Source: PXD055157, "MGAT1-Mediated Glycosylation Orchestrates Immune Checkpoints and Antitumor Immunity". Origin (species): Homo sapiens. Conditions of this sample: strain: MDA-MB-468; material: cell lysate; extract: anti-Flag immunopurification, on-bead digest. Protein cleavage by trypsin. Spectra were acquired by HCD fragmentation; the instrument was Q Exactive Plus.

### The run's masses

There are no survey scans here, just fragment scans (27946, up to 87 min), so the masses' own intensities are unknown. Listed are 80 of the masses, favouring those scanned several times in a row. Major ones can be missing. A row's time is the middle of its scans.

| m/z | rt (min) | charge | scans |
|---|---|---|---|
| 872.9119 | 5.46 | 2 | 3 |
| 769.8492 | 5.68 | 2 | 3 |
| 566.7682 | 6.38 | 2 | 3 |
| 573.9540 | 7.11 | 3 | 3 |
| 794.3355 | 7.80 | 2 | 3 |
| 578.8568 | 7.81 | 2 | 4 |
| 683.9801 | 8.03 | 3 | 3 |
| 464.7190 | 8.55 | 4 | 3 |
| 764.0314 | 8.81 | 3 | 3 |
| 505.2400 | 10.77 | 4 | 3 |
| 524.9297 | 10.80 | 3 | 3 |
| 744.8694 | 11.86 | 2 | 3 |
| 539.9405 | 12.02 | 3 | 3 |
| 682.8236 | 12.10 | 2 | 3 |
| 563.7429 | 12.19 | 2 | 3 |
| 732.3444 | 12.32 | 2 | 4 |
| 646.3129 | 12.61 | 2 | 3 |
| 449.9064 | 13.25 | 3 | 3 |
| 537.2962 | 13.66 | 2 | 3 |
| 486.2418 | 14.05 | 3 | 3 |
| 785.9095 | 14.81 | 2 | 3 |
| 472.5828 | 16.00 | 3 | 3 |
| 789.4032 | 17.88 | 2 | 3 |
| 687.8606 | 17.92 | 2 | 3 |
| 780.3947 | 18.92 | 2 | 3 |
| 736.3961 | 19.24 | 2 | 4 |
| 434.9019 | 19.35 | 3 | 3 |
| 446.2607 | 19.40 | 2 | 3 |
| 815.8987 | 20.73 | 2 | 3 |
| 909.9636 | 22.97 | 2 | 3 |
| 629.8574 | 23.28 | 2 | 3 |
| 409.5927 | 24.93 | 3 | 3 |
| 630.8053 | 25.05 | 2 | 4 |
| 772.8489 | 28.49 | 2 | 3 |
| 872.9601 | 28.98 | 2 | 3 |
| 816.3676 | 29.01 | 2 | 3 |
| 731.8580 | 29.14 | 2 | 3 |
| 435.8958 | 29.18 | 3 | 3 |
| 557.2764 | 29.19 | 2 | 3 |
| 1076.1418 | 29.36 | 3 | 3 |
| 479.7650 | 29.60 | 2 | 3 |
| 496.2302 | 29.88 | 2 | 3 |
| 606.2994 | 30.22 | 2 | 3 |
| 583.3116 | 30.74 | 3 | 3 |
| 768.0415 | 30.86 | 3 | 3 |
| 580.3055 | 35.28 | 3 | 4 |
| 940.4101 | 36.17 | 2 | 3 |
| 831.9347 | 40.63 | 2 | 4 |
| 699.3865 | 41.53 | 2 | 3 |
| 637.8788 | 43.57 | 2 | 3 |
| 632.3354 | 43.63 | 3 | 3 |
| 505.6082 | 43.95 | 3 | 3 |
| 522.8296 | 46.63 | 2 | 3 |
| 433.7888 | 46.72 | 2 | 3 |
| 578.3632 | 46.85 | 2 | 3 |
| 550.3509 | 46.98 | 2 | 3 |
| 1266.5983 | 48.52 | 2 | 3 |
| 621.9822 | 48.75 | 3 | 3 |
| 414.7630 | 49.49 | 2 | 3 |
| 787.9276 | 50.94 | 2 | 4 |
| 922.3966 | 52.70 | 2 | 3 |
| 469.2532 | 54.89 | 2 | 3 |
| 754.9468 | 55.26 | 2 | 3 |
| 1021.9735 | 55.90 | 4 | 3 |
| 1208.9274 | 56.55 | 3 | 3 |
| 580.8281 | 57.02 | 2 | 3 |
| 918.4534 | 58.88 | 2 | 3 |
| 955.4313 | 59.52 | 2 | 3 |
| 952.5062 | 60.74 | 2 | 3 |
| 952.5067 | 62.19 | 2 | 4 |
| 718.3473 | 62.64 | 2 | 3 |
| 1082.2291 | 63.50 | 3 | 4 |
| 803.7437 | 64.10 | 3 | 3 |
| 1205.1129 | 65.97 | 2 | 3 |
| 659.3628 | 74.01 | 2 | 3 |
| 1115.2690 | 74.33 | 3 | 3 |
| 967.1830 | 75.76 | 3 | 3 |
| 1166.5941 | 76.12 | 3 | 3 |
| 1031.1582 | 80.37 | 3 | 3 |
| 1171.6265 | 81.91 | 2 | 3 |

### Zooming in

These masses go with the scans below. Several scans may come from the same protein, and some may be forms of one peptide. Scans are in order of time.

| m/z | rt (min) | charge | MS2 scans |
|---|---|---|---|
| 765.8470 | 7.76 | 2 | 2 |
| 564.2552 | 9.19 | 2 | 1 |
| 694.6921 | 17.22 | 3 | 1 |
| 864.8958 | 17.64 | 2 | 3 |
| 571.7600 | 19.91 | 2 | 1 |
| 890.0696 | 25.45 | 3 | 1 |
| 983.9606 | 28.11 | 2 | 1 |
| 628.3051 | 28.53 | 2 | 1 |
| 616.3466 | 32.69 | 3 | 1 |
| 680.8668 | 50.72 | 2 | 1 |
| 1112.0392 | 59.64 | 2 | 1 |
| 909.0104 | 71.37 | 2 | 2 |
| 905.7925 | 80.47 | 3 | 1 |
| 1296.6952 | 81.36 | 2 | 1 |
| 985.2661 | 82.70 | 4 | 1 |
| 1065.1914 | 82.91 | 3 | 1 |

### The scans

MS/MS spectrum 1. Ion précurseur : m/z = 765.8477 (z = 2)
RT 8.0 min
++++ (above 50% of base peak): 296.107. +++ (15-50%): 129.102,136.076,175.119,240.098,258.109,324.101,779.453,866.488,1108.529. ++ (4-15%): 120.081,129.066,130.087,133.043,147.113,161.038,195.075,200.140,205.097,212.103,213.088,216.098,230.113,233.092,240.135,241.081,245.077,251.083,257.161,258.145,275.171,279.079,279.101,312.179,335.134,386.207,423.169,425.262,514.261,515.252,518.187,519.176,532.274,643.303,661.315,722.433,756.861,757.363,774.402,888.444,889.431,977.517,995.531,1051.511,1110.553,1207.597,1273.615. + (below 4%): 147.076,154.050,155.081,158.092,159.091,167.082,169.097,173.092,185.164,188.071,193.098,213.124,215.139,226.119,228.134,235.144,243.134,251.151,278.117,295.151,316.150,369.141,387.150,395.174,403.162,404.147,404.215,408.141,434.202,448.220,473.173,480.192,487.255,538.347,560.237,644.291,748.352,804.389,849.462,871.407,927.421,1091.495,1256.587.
First choice: C[+57.0215]YVGYNIEQEQK
Probability: 0.99
Competing matches: none
Source protein: Actin-related protein 2 (ACTR2, P61160)
Peak identities: 129.10 = y(1)-H2O, 130.09 = y(1)-NH3, 133.04 = a(1), 136.08 = immonium Y, 147.11 = y(1), 200.14 = int. NI-CO, 215.14 = int. IE-CO, 228.13 = int. NI, 230.11 = int. EQ-CO, 240.10 = int. EQ-H2O, 243.13 = int. IE, 257.16 = y(2)-H2O, 258.11 = int. EQ, 258.15 = y(2)-NH3, 275.17 = y(2), 296.11 = a(2), 324.10 = b(2), 335.13 = int. GYN, 369.14 = int. EQE-H2O, 386.21 = y(3)-H2O, 387.15 = int. EQE, 395.17 = a(3), 404.22 = y(3), 423.17 = b(3), 434.20 = int. VGYN, 448.22 = int. GYNI, 480.19 = b(4), 514.26 = y(4)-H2O, 515.25 = y(4)-NH3, 532.27 = y(4), 643.30 = y(5)-H2O, 644.29 = y(5)-NH3, 661.32 = y(5), 774.40 = y(6), 888.44 = y(7), 1051.51 = y(8), 1091.50 = y(9)-NH3, 1108.53 = y(9), 1207.60 = y(10)

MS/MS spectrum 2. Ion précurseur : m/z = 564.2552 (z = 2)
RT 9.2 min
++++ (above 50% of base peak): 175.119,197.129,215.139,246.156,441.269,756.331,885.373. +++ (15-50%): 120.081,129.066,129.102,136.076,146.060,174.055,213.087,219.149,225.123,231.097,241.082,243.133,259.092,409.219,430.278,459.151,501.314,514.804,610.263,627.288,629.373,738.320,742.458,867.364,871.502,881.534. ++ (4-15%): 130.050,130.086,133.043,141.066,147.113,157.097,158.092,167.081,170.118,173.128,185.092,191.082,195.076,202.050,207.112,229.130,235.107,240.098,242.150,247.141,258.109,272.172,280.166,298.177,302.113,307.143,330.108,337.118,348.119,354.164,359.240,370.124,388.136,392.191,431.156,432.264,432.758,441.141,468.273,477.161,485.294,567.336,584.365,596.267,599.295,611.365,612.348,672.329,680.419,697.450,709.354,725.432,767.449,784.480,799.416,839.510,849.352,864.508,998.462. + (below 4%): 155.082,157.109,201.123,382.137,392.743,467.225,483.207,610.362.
First choice: ELEEW[+31.9898]YAR
Probability: 0.90
Competing matches: none
Source protein: Clathrin light chain A (CLTA, P09496)
Peak identities: 136.08 = immonium Y, 157.11 = y(1)-H2O, 158.09 = y(1)-NH3, 175.12 = y(1), 215.14 = a(2), 225.12 = b(2)-H2O, 229.13 = y(2)-NH3, 243.13 = b(2), 246.16 = y(2), 354.16 = b(3)-H2O, 392.19 = y(3)-NH3, 409.22 = y(3), 459.15 = int. EEW[+31.9898]-H2O, 477.16 = int. EEW[+31.9898], 483.21 = b(4)-H2O, 610.26 = y(4)-NH3, 627.29 = y(4), 738.32 = y(5)-H2O, 756.33 = y(5), 867.36 = y(6)-H2O, 885.37 = y(6), 998.46 = y(7)

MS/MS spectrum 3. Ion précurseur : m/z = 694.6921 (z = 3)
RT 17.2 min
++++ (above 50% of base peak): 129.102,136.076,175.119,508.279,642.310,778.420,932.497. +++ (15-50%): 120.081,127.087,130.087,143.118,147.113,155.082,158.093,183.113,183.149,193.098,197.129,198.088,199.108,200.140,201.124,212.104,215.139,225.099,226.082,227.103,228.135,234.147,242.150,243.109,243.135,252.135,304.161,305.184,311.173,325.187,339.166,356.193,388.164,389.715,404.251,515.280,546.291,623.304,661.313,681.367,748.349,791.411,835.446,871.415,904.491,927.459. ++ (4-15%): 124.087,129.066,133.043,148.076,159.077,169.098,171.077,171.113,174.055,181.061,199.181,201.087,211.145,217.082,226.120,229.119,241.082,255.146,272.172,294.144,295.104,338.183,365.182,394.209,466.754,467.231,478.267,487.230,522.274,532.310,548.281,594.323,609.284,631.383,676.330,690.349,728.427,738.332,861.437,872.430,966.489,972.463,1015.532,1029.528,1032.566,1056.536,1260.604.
First choice: LPNLSSPSAEGPPGPPSGPAPR
Probability: 0.90
Competing matches: none
Source protein: Target of Myb1 membrane trafficking protein (TOM1, O60784)
Peak identities: 158.09 = y(1)-NH3, 175.12 = y(1), 183.15 = a(2), 211.15 = b(2), 226.12 = int. GPA, 252.14 = int. GPP, 255.15 = y(2)-NH3, 272.17 = y(2), 325.19 = b(3), 339.17 = int. GPPS, 389.72 = y(8)++, 466.75 = y(10)++, 508.28 = b(5)-NH3, 515.28 = y(11)++, 594.32 = b(6)-H2O, 681.37 = y(7), 778.42 = y(8), 835.45 = y(9), 927.46 = y(20)-H2O++, 932.50 = y(10)
Likely also present: QNLQLC[+57.0215]VQVASK, 2+, precursor 694.37. Ions: 147.11 = y(1), 234.15 = y(2), 243.11 = b(2), 305.18 = y(3), 356.19 = b(3), 404.25 = y(4), 532.31 = y(5), 631.38 = y(6), 791.41 = y(7), 904.49 = y(8)

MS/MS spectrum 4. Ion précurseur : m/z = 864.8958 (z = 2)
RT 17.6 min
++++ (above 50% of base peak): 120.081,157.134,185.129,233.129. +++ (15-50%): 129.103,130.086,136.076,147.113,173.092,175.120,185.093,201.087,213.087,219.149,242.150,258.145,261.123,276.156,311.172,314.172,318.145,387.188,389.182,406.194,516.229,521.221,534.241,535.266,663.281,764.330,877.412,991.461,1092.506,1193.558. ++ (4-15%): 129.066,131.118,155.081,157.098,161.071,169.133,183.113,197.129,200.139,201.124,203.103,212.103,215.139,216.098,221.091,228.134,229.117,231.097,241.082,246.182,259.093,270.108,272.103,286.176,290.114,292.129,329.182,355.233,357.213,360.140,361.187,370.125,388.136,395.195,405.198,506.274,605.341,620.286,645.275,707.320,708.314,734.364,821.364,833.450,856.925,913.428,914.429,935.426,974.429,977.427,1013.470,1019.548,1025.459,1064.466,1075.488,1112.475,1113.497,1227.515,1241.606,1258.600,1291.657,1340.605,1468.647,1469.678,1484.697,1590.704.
First choice: PYGALDSGFNSVDSGDK
Probability: 0.99
Competing matches: none
Source protein: DISP complex protein LRCH3 (LRCH3, Q96II8)
Peak identities: 120.08 = immonium F, 129.10 = y(1)-H2O, 130.09 = y(1)-NH3, 136.08 = immonium Y, 147.11 = y(1), 233.13 = a(2), 242.15 = int. GAL, 261.12 = b(2), 292.13 = int. YGA, 318.15 = b(3), 361.19 = a(4), 387.19 = int. ALDS, 389.18 = b(4), 406.19 = y(4), 521.22 = y(5), 620.29 = y(6), 707.32 = y(7), 821.36 = y(8), 1025.46 = y(10), 1227.52 = y(12), 1340.61 = y(13), 1468.65 = y(15)

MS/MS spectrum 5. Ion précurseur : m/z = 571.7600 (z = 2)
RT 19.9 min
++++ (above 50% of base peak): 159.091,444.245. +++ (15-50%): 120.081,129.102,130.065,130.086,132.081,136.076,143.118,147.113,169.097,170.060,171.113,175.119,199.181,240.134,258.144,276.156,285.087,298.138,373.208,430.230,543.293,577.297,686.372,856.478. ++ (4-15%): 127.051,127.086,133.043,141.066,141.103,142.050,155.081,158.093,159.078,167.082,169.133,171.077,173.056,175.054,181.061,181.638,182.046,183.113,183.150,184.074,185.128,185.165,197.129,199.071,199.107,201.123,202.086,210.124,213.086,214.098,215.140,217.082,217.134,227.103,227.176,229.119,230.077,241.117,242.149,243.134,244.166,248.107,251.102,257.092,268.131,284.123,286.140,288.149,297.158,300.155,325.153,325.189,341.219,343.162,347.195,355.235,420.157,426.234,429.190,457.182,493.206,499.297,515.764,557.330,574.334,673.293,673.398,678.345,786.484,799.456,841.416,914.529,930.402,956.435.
First choice: WDYTFGPEK
Probability: 0.99
Competing matches: none
Source protein: Actin-related protein 2 (ACTR2, P61160)
Peak identities: 120.08 = immonium F, 129.10 = y(1)-H2O, 130.09 = y(1)-NH3, 136.08 = immonium Y, 147.11 = y(1), 159.09 = immonium W, 258.14 = y(2)-H2O, 276.16 = y(2), 284.12 = int. GPE, 373.21 = y(3), 430.23 = y(4), 577.30 = y(5), 678.35 = y(6), 841.42 = y(7), 956.44 = y(8)

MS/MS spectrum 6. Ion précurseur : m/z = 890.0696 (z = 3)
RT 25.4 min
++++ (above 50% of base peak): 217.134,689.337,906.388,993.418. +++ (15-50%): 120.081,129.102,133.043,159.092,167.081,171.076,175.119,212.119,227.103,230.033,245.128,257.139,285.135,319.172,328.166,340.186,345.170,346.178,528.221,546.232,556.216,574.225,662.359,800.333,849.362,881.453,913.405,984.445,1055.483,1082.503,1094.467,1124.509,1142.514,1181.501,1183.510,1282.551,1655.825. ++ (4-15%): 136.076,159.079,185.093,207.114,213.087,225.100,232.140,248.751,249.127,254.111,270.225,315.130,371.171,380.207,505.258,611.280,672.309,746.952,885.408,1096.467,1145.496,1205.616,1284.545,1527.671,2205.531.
First choice: FSDSHPELAASPFTSTSGC[+57.0215]PSWSGR
Probability: 0.99
Competing matches: none
Source protein: Protein Shroom2 (SHROOM2, Q13796)
Peak identities: 120.08 = immonium F, 133.04 = immonium C(cam), 159.09 = immonium W, 167.08 = int. SP-H2O, 175.12 = y(1), 185.09 = int. SP, 207.11 = a(2), 217.13 = int. PF-CO, 225.10 = int. SH, 227.10 = int. PE, 232.14 = y(2), 245.13 = int. PF, 319.17 = y(3), 328.17 = int. PFT-H2O, 340.19 = int. PEL, 345.17 = y(6)++, 346.18 = int. PFT, 371.17 = int. PSW, 505.26 = y(4), 546.23 = a(5), 556.22 = b(5)-H2O, 574.23 = b(5), 611.28 = b(12)-H2O++, 672.31 = y(6)-NH3, 689.34 = y(6), 800.33 = b(7), 849.36 = y(7), 885.41 = a(8), 906.39 = y(8), 913.41 = b(8), 984.45 = b(9), 993.42 = y(9), 1055.48 = b(10), 1094.47 = y(10), 1124.51 = b(11)-H2O, 1142.51 = b(11), 1181.50 = y(11), 1282.55 = y(12)

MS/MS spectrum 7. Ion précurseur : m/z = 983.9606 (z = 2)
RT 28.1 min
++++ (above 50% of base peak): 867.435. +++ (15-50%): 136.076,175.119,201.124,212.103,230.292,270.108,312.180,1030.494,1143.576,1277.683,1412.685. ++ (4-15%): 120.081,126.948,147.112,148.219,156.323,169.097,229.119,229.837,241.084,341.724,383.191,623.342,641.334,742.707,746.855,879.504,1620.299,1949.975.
First choice: DLDPNPGDLYPESLEHR
Probability: 0.99
Competing matches: none
Source protein: Protein Shroom2 (SHROOM2, Q13796)
Peak identities: 136.08 = immonium Y, 175.12 = y(1), 201.12 = a(2), 212.10 = int. PN, 229.12 = b(2), 270.11 = int. PGD, 312.18 = y(2), 383.19 = int. PGDL, 641.33 = y(5), 867.44 = y(7), 1030.49 = y(8), 1143.58 = y(9), 1412.69 = y(12)

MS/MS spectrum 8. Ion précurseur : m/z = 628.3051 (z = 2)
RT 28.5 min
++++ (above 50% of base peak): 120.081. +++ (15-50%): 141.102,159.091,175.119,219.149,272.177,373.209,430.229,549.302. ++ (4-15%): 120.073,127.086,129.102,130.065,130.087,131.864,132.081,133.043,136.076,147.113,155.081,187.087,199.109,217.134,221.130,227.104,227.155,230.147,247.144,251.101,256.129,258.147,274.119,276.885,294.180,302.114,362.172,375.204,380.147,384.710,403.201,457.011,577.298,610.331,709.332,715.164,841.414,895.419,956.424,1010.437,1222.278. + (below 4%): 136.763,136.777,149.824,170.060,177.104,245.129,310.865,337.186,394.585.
Against scan 5, the neutral mass is about 113.09 Da heavier. Recurring here: that scan's y(1), y(3), y(4), y(5) and y(7).
First choice: LWDYTFGPEK
Probability: 0.99
Competing matches: none
Source protein: Actin-related protein 2 (ACTR2, P61160)
Peak identities: 120.08 = immonium F, 129.10 = y(1)-H2O, 130.09 = y(1)-NH3, 136.08 = immonium Y, 147.11 = y(1), 159.09 = immonium W, 258.15 = y(2)-H2O, 272.18 = a(2), 373.21 = y(3), 380.15 = int. DYT, 430.23 = y(4), 577.30 = y(5), 841.41 = y(7)

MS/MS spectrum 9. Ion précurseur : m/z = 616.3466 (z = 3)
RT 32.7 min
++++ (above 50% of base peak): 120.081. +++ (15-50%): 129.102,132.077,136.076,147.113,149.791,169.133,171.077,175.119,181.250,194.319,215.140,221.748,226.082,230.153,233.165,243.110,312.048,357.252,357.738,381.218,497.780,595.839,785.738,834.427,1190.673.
First choice: NQLSTLPVHLC[+57.0215]NLPLK
Probability: 0.90
Competing matches: none
Source protein: DISP complex protein LRCH3 (LRCH3, Q96II8)
Peak identities: 129.10 = y(1)-H2O, 147.11 = y(1), 226.08 = b(2)-NH3, 243.11 = b(2), 357.25 = y(3), 497.78 = y(8)++, 595.84 = y(10)++, 1190.67 = y(10)

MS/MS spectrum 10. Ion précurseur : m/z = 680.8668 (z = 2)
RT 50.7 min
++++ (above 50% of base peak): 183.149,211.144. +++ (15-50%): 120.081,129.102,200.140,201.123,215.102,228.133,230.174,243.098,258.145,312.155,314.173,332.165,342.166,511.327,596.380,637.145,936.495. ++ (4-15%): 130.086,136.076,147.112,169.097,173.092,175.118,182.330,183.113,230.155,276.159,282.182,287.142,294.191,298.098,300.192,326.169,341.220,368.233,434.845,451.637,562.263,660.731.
First choice: VDPLVSLMMVEK
Probability: 0.85
Competing matches: anything else (0.15)
Source protein: 26S proteasome regulatory subunit 8 (PSMC5, P62195)
Peak identities: 129.10 = y(1)-H2O, 130.09 = y(1)-NH3, 147.11 = y(1), 215.10 = b(2), 258.15 = y(2)-H2O, 312.16 = b(3), 936.50 = y(8)

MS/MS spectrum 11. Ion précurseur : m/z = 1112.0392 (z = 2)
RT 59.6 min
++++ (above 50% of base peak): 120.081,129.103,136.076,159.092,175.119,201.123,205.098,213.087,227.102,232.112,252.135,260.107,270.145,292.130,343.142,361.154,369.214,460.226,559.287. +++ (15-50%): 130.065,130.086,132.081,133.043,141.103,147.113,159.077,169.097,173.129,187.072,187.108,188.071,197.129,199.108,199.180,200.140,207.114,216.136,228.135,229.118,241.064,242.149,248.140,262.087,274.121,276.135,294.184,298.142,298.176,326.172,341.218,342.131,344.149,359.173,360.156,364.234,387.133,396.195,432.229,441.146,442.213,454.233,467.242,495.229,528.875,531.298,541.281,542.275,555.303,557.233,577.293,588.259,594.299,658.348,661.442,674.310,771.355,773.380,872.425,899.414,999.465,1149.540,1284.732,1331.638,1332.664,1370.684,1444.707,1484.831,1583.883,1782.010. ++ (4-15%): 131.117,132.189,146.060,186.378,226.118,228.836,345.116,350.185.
First choice: VTC[+57.0215]VVVDISKDDPEVQFSW
Probability: 0.99
Competing matches: none
Peak identities: 120.08 = immonium F, 133.04 = immonium C(cam), 159.09 = immonium W, 173.13 = a(2), 201.12 = b(2), 205.10 = y(1), 274.12 = y(2)-H2O, 292.13 = y(2), 326.17 = int. PEV, 342.13 = int. DPE, 343.14 = b(3)-H2O, 359.17 = int. C[+57.0215]VV, 361.15 = b(3), 432.23 = a(4), 442.21 = b(4)-H2O, 460.23 = b(4), 531.30 = a(5), 541.28 = b(5)-H2O, 559.29 = b(5), 658.35 = b(6), 773.38 = b(7), 1331.64 = b(12)

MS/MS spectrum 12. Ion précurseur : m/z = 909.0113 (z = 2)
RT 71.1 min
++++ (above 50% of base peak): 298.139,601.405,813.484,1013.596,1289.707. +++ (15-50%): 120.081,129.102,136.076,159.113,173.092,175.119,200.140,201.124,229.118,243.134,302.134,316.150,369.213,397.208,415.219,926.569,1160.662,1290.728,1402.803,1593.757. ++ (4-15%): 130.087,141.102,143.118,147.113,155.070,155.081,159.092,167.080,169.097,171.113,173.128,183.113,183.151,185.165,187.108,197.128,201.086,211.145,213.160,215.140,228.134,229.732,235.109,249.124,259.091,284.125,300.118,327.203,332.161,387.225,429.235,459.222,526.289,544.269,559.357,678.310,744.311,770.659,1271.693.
First choice: LDSVIEFSIPDSLLIR
Probability: 0.99
Competing matches: none
Source protein: Adenylate kinase 2, mitochondrial (AK2, P54819)
Peak identities: 120.08 = immonium F, 159.11 = int. SV-CO, 169.10 = int. SV-H2O, 175.12 = y(1), 183.15 = int. IP-CO, 185.17 = int. VI-CO, 187.11 = int. SV, 201.12 = a(2), 211.15 = int. IP, 213.16 = int. VI, 215.14 = int. IE-CO, 229.12 = b(2), 235.11 = int. FS, 243.13 = int. IE, 284.13 = int. DSV-H2O, 298.14 = b(3)-H2O, 300.12 = int. PDS, 302.13 = int. DSV, 316.15 = b(3), 387.23 = a(4), 397.21 = b(4)-H2O, 415.22 = b(4), 429.24 = int. SVIE, 526.29 = int. PDSLL, 601.41 = y(5), 813.48 = y(7), 926.57 = y(8), 1013.60 = y(9), 1160.66 = y(10), 1271.69 = y(11)-H2O, 1289.71 = y(11), 1402.80 = y(12)

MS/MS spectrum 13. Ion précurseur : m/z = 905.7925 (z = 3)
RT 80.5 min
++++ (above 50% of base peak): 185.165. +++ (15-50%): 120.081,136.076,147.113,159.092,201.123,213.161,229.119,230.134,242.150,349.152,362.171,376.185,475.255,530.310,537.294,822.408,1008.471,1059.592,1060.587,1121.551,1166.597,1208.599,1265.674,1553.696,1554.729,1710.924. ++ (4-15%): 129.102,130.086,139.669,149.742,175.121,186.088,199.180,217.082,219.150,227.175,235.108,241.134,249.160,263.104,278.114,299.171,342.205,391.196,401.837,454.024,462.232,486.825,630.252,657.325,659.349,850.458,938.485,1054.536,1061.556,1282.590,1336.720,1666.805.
First choice: IVFDILANYLSEESLADYEHFVK
Probability: 0.99
Competing matches: none
Source protein: Protein Shroom2 (SHROOM2, Q13796)
Peak identities: 120.08 = immonium F, 129.10 = y(1)-H2O, 130.09 = y(1)-NH3, 136.08 = immonium Y, 147.11 = y(1), 185.17 = a(2), 186.09 = int. AN, 199.18 = int. IL-CO, 201.12 = int. LS, 213.16 = b(2), 217.08 = int. SE, 227.18 = int. IL, 229.12 = int. DI, 235.11 = int. FD-CO, 263.10 = int. FD, 278.11 = int. NY, 299.17 = int. LAN, 342.21 = int. DIL, 349.15 = int. ANY, 362.17 = int. VFD, 376.19 = int. FDI, 391.20 = int. NYL, 462.23 = int. LANY, 475.26 = b(4), 530.31 = y(4), 659.35 = y(5), 822.41 = y(6), 1008.47 = y(8), 1121.55 = y(9), 1208.60 = y(10), 1553.70 = y(13), 1666.81 = y(14)

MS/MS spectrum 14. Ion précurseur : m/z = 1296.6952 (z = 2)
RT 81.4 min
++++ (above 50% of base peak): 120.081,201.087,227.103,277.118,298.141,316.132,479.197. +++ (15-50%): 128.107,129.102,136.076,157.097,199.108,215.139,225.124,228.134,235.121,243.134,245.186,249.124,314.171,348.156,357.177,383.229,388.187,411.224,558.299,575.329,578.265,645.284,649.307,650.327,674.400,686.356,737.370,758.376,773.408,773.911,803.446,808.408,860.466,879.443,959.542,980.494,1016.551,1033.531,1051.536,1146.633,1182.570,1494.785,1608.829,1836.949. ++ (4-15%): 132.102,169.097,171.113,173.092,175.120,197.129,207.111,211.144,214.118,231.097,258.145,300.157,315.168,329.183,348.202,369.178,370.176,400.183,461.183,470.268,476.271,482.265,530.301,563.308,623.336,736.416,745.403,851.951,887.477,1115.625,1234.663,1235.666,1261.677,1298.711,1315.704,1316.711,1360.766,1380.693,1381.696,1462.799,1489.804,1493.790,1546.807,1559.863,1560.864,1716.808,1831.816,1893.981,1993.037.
First choice: FEAPEALFQPHLINVEGVGVAELL
Probability: 0.70
Competing matches: anything else (0.30)
Source protein: Actin-related protein 2 (ACTR2, P61160), if the peptide is right
Peak identities: 120.08 = immonium F, 132.10 = y(1), 245.19 = y(2), 249.12 = a(2), 277.12 = b(2), 348.16 = b(3), 645.28 = b(6), 758.38 = b(7), 1380.69 = b(12), 1381.70 = b(12) 13C, 1462.80 = y(14), 1493.79 = b(13), 1494.79 = b(13) 13C, 1559.86 = y(15), 1560.86 = y(15) 13C

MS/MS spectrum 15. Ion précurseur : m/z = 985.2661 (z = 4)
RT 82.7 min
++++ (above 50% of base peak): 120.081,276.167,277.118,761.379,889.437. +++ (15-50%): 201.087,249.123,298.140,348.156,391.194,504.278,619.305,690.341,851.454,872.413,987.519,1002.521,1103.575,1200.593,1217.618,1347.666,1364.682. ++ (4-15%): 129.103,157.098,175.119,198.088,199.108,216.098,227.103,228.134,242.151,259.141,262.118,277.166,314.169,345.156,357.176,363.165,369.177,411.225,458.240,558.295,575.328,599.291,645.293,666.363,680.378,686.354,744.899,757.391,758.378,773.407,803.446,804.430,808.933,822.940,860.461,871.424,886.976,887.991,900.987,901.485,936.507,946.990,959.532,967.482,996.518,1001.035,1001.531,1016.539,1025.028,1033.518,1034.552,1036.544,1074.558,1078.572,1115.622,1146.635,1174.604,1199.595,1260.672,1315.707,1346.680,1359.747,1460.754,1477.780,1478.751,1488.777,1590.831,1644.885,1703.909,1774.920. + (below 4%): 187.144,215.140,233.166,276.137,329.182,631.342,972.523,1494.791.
First choice: FEAPEALFQPHLINVEGVGVAELLFNTIQAADIDTR
Probability: 0.99
Competing matches: none
Source protein: Actin-related protein 2 (ACTR2, P61160)
Peak identities: 120.08 = immonium F, 129.10 = int. GV-CO, 157.10 = int. GV, 175.12 = y(1), 187.14 = int. TI-CO, 198.09 = int. NT-H2O, 199.11 = int. PE-CO, 201.09 = int. EA, 215.14 = int. TI, 216.10 = int. NT, 227.10 = int. PE, 228.13 = int. IN, 242.15 = int. IQ, 249.12 = a(2), 259.14 = y(2)-NH3, 262.12 = int. FN, 276.14 = int. FQ, 276.17 = y(2), 277.12 = b(2), 298.14 = int. EAP, 314.17 = int. EAL, 329.18 = int. NTI, 345.16 = int. FNT-H2O, 348.16 = b(3), 357.18 = int. GVAE, 363.17 = int. FNT, 369.18 = int. APEA, 391.19 = y(3), 411.23 = int. PEAL, 504.28 = y(4), 558.30 = int. PEALF, 575.33 = int. PHLIN, 619.31 = y(5), 645.29 = b(6), 686.35 = int. PEALFQ, 690.34 = y(6), 758.38 = b(7), 761.38 = y(7), 851.45 = y(15)-H2O++, 860.46 = y(15)++, 871.42 = y(8)-H2O, 872.41 = y(8)-NH3, 886.98 = y(16)-H2O++, 889.44 = y(8), 936.51 = y(17)-H2O++, 946.99 = b(17)++, 987.52 = b(18)-H2O++, 996.52 = b(18)++, 1002.52 = y(9), 1025.03 = b(19)++, 1074.56 = b(20)++, 1103.58 = y(10), 1174.60 = b(22)++, 1199.60 = y(11)-H2O, 1200.59 = y(11)-NH3, 1217.62 = y(11), 1346.68 = y(12)-H2O, 1347.67 = y(12)-NH3, 1364.68 = y(12), 1460.75 = y(13)-NH3, 1477.78 = y(13), 1590.83 = y(14)

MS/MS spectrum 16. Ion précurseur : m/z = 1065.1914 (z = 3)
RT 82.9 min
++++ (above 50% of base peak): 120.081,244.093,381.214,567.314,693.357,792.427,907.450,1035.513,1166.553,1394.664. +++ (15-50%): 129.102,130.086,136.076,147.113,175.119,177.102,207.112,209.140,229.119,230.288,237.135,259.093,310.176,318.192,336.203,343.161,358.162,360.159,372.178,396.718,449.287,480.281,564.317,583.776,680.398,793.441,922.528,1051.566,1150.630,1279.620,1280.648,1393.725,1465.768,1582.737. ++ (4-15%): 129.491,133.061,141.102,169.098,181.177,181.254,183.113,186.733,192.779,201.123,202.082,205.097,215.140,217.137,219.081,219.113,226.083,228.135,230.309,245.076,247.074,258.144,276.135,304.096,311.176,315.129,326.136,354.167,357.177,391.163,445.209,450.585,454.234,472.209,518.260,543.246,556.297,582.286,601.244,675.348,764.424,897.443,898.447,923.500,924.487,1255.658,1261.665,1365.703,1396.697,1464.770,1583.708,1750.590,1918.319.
First choice: HVVLDEVDQMLDMGFADQVEEILSVAYK
Probability: 0.99
Competing matches: none
Source protein: Nucleolar RNA helicase 2 (DDX21, Q9NR30)
Peak identities: 120.08 = immonium F, 129.10 = y(1)-H2O, 130.09 = y(1)-NH3, 136.08 = immonium Y, 147.11 = y(1), 177.10 = int. GF-CO, 183.11 = int. LS-H2O, 201.12 = int. LS, 205.10 = int. GF, 209.14 = a(2), 219.08 = int. DM-CO, 219.11 = int. FA, 228.14 = int. QV, 229.12 = int. LD, 237.14 = b(2), 244.09 = int. DQ, 245.08 = int. DE, 247.07 = int. DM, 258.14 = int. SVA, 259.09 = int. EE, 276.14 = int. GFA, 304.10 = int. DMG, 310.18 = y(2), 315.13 = int. ADQ, 318.19 = b(3)-H2O, 336.20 = b(3), 343.16 = int. VDQ, 354.17 = int. EEI-H2O, 357.18 = int. QVE, 358.16 = int. LDE, 360.16 = int. MLD, 372.18 = int. EEI, 381.21 = y(3), 391.16 = int. GFAD, 396.72 = b(7)++, 449.29 = b(4), 454.23 = b(8)++, 480.28 = y(4), 518.26 = b(9)++, 564.32 = b(5), 567.31 = y(5), 583.78 = b(10)++, 675.35 = b(6)-H2O, 680.40 = y(6), 693.36 = b(6), 792.43 = b(7), 907.45 = b(8), 922.53 = y(8), 1035.51 = b(9), 1051.57 = y(9), 1150.63 = y(10), 1166.55 = b(10), 1261.67 = y(11)-NH3, 1393.73 = y(12), 1394.66 = b(12), 1464.77 = y(13), 1465.77 = y(13) 13C, 1582.74 = b(14)

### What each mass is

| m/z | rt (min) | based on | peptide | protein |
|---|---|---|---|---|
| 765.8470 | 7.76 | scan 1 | C[+57.0215]YVGYNIEQEQK | ACTR2 |
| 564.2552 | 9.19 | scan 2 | ELEEW[+31.9898]YAR | CLTA |
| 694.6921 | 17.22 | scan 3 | LPNLSSPSAEGPPGPPSGPAPR | TOM1 |
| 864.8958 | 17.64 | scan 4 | PYGALDSGFNSVDSGDK | LRCH3 |
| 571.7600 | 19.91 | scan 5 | WDYTFGPEK | ACTR2 |
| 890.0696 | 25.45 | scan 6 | FSDSHPELAASPFTSTSGC[+57.0215]PSWSGR | SHROOM2 |
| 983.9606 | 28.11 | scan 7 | DLDPNPGDLYPESLEHR | SHROOM2 |
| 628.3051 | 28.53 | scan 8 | LWDYTFGPEK | ACTR2 |
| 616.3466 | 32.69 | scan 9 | NQLSTLPVHLC[+57.0215]NLPLK | LRCH3 |
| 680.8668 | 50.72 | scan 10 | VDPLVSLMMVEK | PSMC5 |
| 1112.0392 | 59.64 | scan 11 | VTC[+57.0215]VVVDISKDDPEVQFSW | - |
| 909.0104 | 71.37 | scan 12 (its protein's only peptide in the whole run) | LDSVIEFSIPDSLLIR | AK2 (rests on one peptide) |
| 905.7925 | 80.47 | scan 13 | IVFDILANYLSEESLADYEHFVK | SHROOM2 |
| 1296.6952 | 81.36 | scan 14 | FEAPEALFQPHLINVEGVGVAELL (uncertain) | ACTR2, if the peptide is right |
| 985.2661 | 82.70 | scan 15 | FEAPEALFQPHLINVEGVGVAELLFNTIQAADIDTR | ACTR2 |
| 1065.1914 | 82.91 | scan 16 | HVVLDEVDQMLDMGFADQVEEILSVAYK | DDX21 |

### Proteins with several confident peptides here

- Scans 1, 5, 8 and 15: 4 peptides of Actin-related protein 2 (ACTR2, P61160). These scans cover residues 88-97, 221-232 and 259-294 of its 394 residues. Scan 14 may belong here too.
- Scans 4 and 9: 2 peptides of DISP complex protein LRCH3 (LRCH3, Q96II8). These scans cover residues 138-153 and 305-321 of its 777 residues.
- Scans 6, 7 and 13: 3 peptides of Protein Shroom2 (SHROOM2, Q13796). These scans cover residues 122-146, 701-717 and 1558-1580 of its 1616 residues.